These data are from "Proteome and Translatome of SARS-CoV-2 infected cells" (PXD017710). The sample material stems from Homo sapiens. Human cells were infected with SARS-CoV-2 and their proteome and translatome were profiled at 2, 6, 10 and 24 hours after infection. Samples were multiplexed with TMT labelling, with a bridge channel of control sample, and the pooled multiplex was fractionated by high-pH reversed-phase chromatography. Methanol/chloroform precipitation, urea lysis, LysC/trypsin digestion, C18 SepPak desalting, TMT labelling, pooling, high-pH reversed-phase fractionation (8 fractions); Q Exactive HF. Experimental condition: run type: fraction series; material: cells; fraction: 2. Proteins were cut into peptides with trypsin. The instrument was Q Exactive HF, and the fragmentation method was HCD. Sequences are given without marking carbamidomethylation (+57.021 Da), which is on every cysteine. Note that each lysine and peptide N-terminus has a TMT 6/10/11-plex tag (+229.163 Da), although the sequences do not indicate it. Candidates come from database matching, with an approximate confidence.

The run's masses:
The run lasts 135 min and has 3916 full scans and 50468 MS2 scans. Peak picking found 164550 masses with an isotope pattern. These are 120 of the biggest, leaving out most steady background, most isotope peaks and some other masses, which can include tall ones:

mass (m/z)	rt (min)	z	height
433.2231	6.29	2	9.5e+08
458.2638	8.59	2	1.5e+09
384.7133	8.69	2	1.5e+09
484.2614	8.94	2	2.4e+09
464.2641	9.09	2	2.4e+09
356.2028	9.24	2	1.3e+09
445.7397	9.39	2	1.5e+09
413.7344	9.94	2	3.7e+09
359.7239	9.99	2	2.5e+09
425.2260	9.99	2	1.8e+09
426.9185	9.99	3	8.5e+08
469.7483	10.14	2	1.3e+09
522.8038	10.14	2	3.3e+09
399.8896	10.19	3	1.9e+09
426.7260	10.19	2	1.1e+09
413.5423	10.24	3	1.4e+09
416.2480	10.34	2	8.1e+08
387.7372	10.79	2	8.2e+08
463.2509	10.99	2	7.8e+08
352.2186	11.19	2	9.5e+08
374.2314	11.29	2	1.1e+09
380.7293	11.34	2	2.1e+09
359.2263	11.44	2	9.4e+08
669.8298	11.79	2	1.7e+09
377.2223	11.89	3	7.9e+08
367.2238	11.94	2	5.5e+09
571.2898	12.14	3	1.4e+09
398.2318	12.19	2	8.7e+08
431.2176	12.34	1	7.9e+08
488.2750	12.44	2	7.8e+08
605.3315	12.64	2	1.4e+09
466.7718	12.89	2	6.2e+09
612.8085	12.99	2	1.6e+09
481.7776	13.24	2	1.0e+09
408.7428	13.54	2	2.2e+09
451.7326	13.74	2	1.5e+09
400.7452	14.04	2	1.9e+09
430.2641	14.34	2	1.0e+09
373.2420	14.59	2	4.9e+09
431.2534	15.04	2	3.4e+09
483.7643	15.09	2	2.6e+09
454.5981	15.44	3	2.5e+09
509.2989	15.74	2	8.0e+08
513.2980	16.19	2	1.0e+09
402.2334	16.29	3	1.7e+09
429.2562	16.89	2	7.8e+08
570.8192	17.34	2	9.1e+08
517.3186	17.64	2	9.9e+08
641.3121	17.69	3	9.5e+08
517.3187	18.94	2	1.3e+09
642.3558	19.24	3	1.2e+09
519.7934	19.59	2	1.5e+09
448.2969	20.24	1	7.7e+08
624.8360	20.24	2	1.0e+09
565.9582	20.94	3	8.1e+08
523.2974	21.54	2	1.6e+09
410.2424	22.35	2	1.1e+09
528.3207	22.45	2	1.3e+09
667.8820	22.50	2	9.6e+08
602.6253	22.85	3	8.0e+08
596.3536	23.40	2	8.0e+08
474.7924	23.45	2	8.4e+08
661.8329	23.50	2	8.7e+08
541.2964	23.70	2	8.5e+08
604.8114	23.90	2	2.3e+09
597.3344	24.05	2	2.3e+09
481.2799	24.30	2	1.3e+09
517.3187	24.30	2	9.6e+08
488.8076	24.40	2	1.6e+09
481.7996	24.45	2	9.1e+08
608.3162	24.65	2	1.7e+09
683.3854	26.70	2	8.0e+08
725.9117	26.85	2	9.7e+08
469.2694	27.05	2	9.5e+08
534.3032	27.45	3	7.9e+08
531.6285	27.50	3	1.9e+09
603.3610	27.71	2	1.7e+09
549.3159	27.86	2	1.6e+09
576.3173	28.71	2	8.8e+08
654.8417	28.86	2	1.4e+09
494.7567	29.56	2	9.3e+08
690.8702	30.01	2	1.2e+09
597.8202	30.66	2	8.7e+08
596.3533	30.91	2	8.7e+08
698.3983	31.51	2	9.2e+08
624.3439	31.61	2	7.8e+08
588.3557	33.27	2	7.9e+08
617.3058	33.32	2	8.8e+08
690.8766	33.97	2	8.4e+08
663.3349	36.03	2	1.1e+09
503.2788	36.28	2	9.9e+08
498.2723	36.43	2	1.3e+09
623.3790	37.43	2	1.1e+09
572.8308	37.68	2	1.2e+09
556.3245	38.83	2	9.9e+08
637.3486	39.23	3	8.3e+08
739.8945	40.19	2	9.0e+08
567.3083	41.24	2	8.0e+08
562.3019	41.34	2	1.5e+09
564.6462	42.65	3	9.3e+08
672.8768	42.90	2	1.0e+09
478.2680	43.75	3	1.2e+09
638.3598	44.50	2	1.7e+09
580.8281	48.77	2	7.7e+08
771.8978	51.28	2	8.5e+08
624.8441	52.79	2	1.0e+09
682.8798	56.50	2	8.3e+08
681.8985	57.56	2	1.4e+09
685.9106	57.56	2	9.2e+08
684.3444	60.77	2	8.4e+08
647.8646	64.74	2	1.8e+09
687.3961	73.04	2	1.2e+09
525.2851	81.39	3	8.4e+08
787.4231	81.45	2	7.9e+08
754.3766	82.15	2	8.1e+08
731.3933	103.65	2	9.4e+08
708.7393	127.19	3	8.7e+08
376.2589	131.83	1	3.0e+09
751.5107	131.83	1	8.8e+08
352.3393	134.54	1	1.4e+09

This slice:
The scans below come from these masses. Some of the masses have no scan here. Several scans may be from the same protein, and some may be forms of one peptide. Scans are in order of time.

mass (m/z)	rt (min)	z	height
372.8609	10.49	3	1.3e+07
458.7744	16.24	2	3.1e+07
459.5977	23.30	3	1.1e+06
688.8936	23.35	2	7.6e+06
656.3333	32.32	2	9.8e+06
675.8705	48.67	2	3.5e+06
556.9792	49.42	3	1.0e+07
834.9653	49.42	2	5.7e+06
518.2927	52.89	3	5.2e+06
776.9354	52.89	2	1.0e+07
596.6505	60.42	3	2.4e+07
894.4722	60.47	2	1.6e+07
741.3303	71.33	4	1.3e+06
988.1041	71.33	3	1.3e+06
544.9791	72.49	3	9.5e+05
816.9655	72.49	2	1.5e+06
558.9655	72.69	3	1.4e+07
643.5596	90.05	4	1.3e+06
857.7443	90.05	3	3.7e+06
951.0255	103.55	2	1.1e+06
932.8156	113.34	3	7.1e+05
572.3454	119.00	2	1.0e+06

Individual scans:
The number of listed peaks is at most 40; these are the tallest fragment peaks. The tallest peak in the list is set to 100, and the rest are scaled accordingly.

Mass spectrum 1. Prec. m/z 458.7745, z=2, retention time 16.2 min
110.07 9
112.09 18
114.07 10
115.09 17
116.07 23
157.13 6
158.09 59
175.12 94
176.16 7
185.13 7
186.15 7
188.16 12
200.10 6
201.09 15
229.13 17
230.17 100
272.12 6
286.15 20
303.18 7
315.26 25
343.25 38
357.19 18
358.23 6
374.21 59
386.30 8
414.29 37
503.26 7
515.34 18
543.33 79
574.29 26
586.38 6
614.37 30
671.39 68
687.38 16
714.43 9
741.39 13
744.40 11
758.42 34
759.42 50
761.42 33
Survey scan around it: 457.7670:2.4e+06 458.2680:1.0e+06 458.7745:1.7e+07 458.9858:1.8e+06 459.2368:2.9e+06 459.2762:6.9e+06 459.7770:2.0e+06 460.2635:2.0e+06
Peptide candidates:
1. LAEAGAR (prob. 99%)
Source protein: Multifunctional protein CAD (CAD, P27708)
Assignments:
230.17 cleaved tag
175.12 y1
543.33 b3
671.39 b5
374.21 y4
158.09 y1-NH3
343.25 b1
414.29 b2
614.37 b4
574.29 y6
315.26 a1
286.15 y3-NH3
357.19 y4-NH3
112.09 immonium R-NH3
515.34 a3
229.13 y2-NH3
201.09 AE internal
386.30 a2
503.26 y5
303.18 y3
586.38 a4
272.12 AEA internal
200.10 AGA internal

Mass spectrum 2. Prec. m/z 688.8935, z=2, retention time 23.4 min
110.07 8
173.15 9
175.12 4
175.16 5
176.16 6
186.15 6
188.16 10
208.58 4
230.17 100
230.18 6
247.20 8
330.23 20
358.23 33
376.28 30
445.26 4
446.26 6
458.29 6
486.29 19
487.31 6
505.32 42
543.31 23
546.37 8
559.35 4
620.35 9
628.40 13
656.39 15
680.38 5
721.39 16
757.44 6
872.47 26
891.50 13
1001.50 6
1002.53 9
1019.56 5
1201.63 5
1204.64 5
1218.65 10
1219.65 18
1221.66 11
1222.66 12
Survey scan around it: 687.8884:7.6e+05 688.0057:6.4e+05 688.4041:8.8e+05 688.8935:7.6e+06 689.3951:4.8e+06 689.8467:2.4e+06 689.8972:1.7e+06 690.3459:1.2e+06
Peptide candidates:
1. QQGITDEK (prob. 99%)
Source protein: Sperm-associated antigen 1 (SPAG1, Q07617)
Assignments:
230.17 cleaved tag
505.32 y2
358.23 b1
376.28 y1
872.47 b6
543.31 b3
330.23 a1
486.29 b2
721.39 y4
656.39 b4
628.40 a4
891.50 y6
620.35 y3
1002.53 y7-NH3
1001.50 b7
757.44 b5
458.29 a2
487.31 y2-H2O
1019.56 y7
680.38 parent-NH3++

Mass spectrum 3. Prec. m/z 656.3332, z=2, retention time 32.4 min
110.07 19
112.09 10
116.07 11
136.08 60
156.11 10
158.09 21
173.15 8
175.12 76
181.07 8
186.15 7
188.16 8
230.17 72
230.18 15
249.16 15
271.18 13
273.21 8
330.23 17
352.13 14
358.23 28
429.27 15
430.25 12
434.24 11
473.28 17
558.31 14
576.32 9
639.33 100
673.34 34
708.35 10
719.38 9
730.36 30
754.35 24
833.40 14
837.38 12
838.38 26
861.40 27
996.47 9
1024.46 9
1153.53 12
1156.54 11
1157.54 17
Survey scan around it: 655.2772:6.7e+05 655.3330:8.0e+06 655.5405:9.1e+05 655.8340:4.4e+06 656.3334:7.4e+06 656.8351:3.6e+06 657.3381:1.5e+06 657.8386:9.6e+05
Peptide candidates:
1. QAEN[Deamidated]GMYIR (prob. 99%)
Source protein: Multifunctional protein CAD (CAD, P27708)
Assignments:
639.33 y5
175.12 y1
230.17 cleaved tag
136.08 immonium Y
673.34 b4
730.36 b5
358.23 b1
861.40 b6
754.35 y6
158.09 y1-NH3
330.23 a1
429.27 b2
558.31 b3
833.40 a6
352.13 GMY internal
271.18 y2-NH3
434.24 y3-NH3
112.09 immonium R-NH3
996.47 a7
1024.46 b7

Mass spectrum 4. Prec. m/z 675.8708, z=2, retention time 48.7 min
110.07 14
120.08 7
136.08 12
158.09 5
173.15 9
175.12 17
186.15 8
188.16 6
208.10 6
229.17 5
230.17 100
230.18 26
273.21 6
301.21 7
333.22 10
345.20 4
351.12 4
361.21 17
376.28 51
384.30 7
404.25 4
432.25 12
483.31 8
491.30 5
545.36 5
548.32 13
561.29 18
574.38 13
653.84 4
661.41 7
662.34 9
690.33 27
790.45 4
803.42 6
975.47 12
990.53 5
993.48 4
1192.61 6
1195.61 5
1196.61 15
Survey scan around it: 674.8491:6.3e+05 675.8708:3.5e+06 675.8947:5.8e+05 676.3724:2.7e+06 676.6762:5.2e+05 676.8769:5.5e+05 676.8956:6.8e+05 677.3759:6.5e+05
Peptide candidates:
1. MAEEIGDK (prob. 99%)
Source protein: Transcriptional regulator ATRX (ATRX, P46100)
Assignments:
230.17 cleaved tag
376.28 y1
690.33 b4
561.29 b3
361.21 b1
548.32 y3
975.47 b7
432.25 b2
333.22 a1
662.34 a4
661.41 y4
803.42 b5
491.30 y2
990.53 y7
790.45 y5
404.25 a2

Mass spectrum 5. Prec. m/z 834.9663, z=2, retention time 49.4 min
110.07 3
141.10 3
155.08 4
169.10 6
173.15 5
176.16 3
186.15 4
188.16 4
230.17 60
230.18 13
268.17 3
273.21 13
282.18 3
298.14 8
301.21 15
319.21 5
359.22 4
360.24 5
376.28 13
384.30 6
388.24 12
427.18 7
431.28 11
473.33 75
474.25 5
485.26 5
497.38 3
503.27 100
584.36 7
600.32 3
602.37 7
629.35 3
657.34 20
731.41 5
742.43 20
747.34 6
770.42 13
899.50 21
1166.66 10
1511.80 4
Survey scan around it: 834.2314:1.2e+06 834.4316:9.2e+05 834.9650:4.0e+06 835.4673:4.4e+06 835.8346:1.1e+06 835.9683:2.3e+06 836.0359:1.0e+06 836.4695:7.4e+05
Peptide candidates:
1. ASDPGLPAEEPK (prob. 99%)
Source protein: Multifunctional protein CAD (CAD, P27708)
Assignments:
503.27 b3
473.33 y2
230.17 cleaved tag
899.50 y6
657.34 b5
742.43 a6
301.21 b1
770.42 b6
376.28 y1
273.21 a1
388.24 b2
1166.66 y9
298.14 PAE internal
427.18 PAEE internal
584.36 y3-H2O
602.37 y3
169.10 PA internal
485.26 b3-H2O
731.41 y4
360.24 a2
155.08 PG internal
629.35 a5
141.10 PA-CO internal
600.32 b4
282.18 LPA internal
268.17 PGL internal

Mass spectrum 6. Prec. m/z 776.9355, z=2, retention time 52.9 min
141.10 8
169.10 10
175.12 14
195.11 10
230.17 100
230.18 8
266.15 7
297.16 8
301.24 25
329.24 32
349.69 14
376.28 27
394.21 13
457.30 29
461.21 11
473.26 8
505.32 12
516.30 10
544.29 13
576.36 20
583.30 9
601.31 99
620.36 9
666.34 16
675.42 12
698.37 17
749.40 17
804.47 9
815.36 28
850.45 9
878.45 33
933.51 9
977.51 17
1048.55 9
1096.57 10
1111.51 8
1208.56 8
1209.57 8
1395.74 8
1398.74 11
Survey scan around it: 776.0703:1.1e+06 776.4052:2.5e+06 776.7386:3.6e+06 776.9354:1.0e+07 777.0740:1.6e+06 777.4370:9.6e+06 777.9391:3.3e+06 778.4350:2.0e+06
Peptide candidates:
1. VQYEEVAEK (prob. 99%)
Source protein: Vacuolar protein sorting-associated protein 52 homolog (VPS52, Q8N1B4)
Assignments:
230.17 cleaved tag
878.45 b5
329.24 b1
457.30 b2
376.28 y1
301.24 a1
576.36 y3
977.51 b6
749.40 b4
505.32 y2
675.42 y4
1096.57 y7
804.47 y5
933.51 y6
620.36 b3
850.45 a5
1048.55 b7

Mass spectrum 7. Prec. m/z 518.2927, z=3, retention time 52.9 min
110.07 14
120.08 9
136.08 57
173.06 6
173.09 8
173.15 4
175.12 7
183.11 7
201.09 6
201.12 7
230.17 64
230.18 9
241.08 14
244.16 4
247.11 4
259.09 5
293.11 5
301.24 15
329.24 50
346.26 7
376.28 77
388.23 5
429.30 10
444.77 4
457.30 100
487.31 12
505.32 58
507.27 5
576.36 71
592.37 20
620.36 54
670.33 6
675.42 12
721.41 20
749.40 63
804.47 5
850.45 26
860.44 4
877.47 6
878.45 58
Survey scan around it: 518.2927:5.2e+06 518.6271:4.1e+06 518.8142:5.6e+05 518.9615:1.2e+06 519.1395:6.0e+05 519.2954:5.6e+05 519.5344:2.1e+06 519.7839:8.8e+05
The same neutral mass as scan 6, in a different charge state and at about the same time. Recurring here: scan 6's b3, b4, b5, y1, y2, y3, y4 and y5.
Peptide candidates:
1. VQYEEVAEK (prob. 99%)
Source protein: Vacuolar protein sorting-associated protein 52 homolog (VPS52, Q8N1B4)
Assignments:
457.30 b2
376.28 y1
576.36 y3
230.17 cleaved tag
749.40 b4
878.45 b5
505.32 y2
136.08 immonium Y
620.36 b3
329.24 b1
850.45 a5
592.37 a3
721.41 a4
301.24 a1
241.08 EE-H2O internal
487.31 y2-H2O
675.42 y4
429.30 a2
173.09 AE-CO internal
201.09 AE internal
259.09 EE internal
293.11 YE internal
804.47 y5
244.16 y2-H2O++
860.44 b5-H2O

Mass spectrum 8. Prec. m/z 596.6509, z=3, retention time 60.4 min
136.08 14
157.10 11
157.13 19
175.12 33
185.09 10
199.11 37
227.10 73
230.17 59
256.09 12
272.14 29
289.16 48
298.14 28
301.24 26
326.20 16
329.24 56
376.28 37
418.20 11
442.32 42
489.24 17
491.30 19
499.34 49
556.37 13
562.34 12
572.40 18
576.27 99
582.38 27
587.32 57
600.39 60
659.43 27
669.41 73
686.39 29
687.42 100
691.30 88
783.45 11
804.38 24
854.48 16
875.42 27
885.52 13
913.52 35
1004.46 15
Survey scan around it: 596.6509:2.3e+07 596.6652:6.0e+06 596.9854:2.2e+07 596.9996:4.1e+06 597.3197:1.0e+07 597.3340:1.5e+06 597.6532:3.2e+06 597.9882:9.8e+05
Peptide candidates:
1. VLGTSPEAIDSAENR (prob. 99%)
Source protein: Multifunctional protein CAD (CAD, P27708)
Assignments:
687.42 b5
576.27 y5
691.30 y6
669.41 b5-H2O
227.10 PE internal
600.39 b4
230.17 cleaved tag
329.24 b1
499.34 b3
289.16 y2
442.32 b2
199.11 PE-CO internal
913.52 b7
175.12 y1
272.14 y2-NH3
298.14 PEA internal
582.38 b4-H2O
659.43 a5
875.42 y8
301.24 a1
804.38 y7
572.40 a4
489.24 y4
1004.46 y9
885.52 a7
418.20 y3
157.10 SP-CO internal
185.09 SP internal

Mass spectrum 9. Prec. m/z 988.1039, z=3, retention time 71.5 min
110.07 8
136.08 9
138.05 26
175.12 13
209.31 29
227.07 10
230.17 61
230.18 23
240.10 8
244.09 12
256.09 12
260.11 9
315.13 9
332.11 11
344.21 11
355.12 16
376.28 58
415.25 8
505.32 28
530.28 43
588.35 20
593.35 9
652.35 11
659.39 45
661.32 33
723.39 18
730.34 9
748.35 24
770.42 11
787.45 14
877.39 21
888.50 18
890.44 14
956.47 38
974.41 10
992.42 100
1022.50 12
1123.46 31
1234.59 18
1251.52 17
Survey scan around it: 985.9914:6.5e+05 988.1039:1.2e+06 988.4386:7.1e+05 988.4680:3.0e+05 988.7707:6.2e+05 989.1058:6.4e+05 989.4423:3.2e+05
Peptide candidates:
1. NADMSEDMQQDAVDCATQAM[Oxidation]EK (prob. 99%)
Source protein: Dynein light chain 2, cytoplasmic (DYNLL2, Q96FJ2)
Assignments:
992.42 b7
230.17 cleaved tag
376.28 y1
659.39 y4-CH4SO
530.28 b3
661.32 b4
1123.46 b8
505.32 y2
748.35 b5
877.39 b6
588.35 y3-CH4SO
723.39 y4
888.50 y6-CH4SO
1234.59 y9-CH4SO
1251.52 b9
787.45 y5-CH4SO
244.09 QD internal
332.11 SED internal
652.35 y3
344.21 b1
974.41 b7-H2O
315.13 QDA internal
730.34 b5-H2O
260.11 MQ internal
415.25 b2

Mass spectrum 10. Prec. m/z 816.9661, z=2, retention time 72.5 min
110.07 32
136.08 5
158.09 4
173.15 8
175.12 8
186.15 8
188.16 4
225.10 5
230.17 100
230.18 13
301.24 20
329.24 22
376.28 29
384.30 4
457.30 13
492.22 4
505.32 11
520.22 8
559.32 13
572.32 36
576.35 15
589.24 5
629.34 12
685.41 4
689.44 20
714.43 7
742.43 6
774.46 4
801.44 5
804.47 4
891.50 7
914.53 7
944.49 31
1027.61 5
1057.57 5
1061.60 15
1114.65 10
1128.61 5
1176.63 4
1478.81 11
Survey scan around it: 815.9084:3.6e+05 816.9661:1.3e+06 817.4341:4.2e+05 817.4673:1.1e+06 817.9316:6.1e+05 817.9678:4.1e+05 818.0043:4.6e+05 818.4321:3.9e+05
Peptide candidates:
1. VQDGLSDIAEK (prob. 99%)
Source protein: Transcriptional regulator ATRX (ATRX, P46100)
Assignments:
230.17 cleaved tag
572.32 b3
944.49 b7
376.28 y1
329.24 b1
301.24 a1
689.44 y4
576.35 y3
1061.60 y8
457.30 b2
629.34 b4
505.32 y2
714.43 a5
891.50 y6
742.43 b5
1057.57 b8
1128.61 b9
804.47 y5
1176.63 y9

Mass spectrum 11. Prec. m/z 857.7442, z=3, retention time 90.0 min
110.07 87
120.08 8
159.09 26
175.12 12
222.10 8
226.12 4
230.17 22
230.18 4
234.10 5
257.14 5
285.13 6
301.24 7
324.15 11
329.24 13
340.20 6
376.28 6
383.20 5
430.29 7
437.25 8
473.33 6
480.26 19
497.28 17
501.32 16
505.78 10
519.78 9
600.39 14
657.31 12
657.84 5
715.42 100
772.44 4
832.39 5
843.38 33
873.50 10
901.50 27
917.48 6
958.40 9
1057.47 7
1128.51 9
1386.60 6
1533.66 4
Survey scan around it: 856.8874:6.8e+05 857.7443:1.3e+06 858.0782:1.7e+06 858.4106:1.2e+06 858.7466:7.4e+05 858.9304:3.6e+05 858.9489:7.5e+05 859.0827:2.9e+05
Peptide candidates:
1. VTAVDWHFEEAVDGECPPQR (prob. 99%)
Source protein: Multifunctional protein CAD (CAD, P27708)
Assignments:
715.42 b5
110.07 immonium H
843.38 y7
901.50 b6
159.09 immonium W
230.17 cleaved tag
480.26 y4-NH3
497.28 y4
501.32 b3
600.39 b4
329.24 b1
175.12 y1
657.31 y5
324.15 WH internal
873.50 a6
519.78 b7++
1128.51 y10
958.40 y8
120.08 immonium F
430.29 b2
1057.47 y9
301.24 a1
1386.60 y12
473.33 a3
285.13 HF internal
257.14 HF-CO internal
383.20 y3-NH3
657.84 b9++
1533.66 y13
226.12 PQ internal

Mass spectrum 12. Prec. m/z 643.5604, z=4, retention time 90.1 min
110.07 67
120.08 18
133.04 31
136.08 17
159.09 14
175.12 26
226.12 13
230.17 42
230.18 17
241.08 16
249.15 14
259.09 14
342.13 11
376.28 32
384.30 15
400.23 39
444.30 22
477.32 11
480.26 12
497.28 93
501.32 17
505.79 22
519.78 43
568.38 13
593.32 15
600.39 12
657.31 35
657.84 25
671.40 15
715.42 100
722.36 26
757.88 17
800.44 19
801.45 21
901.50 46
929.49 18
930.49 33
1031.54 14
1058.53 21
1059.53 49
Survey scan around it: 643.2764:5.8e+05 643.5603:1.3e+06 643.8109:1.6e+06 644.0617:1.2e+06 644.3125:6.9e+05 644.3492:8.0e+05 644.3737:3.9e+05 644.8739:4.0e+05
The same neutral mass as scan 11, at another charge and at about the same time. Recurring here: scan 11's b4, b5, b6, b7++, b9++, y1, y4 and y5.
Peptide candidates:
1. VTAVDWHFEEAVDGECPPQR (prob. 99%)
Source protein: Multifunctional protein CAD (CAD, P27708)
Assignments:
715.42 b5
497.28 y4
110.07 immonium H
901.50 b6
519.78 b7++
230.17 cleaved tag
400.23 y3
657.31 y5
133.04 immonium C(cam)
722.36 b10++
175.12 y1
657.84 b9++
120.08 immonium F
757.88 b11++
501.32 b3
241.08 EE-H2O internal
593.32 b8++
259.09 EE internal
159.09 immonium W
249.15 y4++
226.12 PQ internal
480.26 y4-NH3
600.39 b4

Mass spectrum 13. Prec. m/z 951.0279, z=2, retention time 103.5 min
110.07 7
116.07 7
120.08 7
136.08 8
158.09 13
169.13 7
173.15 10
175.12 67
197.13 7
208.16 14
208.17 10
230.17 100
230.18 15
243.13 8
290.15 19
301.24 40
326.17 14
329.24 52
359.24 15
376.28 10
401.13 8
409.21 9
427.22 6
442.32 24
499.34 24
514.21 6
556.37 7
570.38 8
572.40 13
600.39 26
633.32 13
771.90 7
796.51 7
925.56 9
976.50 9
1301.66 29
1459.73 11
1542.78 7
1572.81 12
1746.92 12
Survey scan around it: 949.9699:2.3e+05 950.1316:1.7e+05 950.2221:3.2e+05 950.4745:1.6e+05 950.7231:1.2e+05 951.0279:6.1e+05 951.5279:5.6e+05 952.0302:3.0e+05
Peptide candidates:
1. VLGTPVETIELTEDR (prob. 99%)
Source protein: Multifunctional protein CAD (CAD, P27708)
Assignments:
230.17 cleaved tag
175.12 y1
329.24 b1
301.24 a1
1301.66 y11
600.39 b4
499.34 b3
442.32 b2
290.15 y2
326.17 PVE internal
572.40 a4
633.32 y5
158.09 y1-NH3
1572.81 y14
1459.73 y13
976.50 y8
925.56 b7
243.13 IE internal
169.13 PV-CO internal
197.13 PV internal
796.51 b6
427.22 TPVE internal

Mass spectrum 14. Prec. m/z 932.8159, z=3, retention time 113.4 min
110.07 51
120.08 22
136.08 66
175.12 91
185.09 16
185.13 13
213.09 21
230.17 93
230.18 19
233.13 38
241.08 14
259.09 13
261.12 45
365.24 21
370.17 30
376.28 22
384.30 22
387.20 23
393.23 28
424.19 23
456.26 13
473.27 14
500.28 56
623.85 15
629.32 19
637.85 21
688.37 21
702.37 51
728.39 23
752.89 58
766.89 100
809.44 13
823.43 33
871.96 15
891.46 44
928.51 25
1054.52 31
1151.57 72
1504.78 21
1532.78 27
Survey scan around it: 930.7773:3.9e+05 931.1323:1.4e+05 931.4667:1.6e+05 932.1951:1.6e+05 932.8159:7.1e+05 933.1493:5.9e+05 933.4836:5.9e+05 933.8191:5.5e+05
Peptide candidates:
1. YPLRGELSEEELPYYVELPDR (prob. 99%)
Source protein: Protein DOP1B (DOP1B, Q9Y3R5)
Assignments:
766.89 b11++
230.17 cleaved tag
175.12 y1
1151.57 y9
136.08 immonium Y
500.28 y4
702.37 b10++
261.12 PY internal
891.46 y7
233.13 PY-CO internal
823.43 b12++
1054.52 y8
370.17 y3-NH3
393.23 b1
1532.78 b11
928.51 b6-NH3
387.20 y3
728.39 y6
424.19 PYY internal
365.24 a1
637.85 b9++
1504.78 a11
213.09 PD internal
629.32 y5
185.09 PD-CO internal
871.96 b13++
241.08 EE-H2O internal
473.27 b6++
456.26 LRGE internal
259.09 EE internal

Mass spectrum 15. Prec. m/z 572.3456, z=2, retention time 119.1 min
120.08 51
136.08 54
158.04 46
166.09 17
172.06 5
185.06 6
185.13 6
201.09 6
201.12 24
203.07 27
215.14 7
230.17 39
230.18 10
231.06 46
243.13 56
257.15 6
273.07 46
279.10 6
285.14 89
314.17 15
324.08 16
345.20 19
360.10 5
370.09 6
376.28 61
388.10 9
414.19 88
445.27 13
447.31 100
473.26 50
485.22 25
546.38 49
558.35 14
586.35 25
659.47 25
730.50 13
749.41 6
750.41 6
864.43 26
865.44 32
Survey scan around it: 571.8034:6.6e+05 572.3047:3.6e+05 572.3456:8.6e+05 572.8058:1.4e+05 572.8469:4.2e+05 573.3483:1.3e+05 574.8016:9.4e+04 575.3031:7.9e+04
Peptide candidates: none found

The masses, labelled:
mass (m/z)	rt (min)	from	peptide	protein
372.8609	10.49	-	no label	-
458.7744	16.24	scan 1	LAEAGAR	CAD
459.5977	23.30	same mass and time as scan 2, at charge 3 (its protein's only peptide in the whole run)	QQGITDEK	SPAG1 (rests on one peptide)
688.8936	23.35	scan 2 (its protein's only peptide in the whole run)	QQGITDEK	SPAG1 (rests on one peptide)
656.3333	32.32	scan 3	QAEN[Deamidated]GMYIR	CAD
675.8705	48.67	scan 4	MAEEIGDK	ATRX
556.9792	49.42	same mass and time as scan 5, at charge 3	ASDPGLPAEEPK	CAD
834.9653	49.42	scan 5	ASDPGLPAEEPK	CAD
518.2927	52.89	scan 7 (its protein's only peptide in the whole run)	VQYEEVAEK	VPS52 (rests on one peptide)
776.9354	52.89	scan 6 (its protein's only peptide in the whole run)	VQYEEVAEK	VPS52 (rests on one peptide)
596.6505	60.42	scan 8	VLGTSPEAIDSAENR	CAD
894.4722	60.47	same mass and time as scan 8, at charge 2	VLGTSPEAIDSAENR	CAD
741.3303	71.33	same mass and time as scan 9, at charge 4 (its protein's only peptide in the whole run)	NADMSEDMQQDAVDCATQAM[Oxidation]EK	DYNLL2 (rests on one peptide)
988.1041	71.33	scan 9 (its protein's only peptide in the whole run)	NADMSEDMQQDAVDCATQAM[Oxidation]EK	DYNLL2 (rests on one peptide)
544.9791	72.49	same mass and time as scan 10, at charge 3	VQDGLSDIAEK	ATRX
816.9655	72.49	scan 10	VQDGLSDIAEK	ATRX
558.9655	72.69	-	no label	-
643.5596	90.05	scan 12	VTAVDWHFEEAVDGECPPQR	CAD
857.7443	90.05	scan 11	VTAVDWHFEEAVDGECPPQR	CAD
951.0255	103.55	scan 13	VLGTPVETIELTEDR	CAD
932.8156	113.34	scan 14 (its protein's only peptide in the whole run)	YPLRGELSEEELPYYVELPDR	DOP1B (rests on one peptide)
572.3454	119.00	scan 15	no label	-

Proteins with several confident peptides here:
- Scans 1, 3, 5, 8, 11, 12 and 13: 6 peptides of Multifunctional protein CAD (CAD, P27708). These scans cover residues 501-515, 1034-1048, 1359-1378, 1522-1528, 1858-1869 and 2206-2214 of its 2225 residues.
- Scans 4 and 10: 2 peptides of Transcriptional regulator ATRX (ATRX, P46100). These scans cover residues 957-967 and 2029-2036 of its 2492 residues.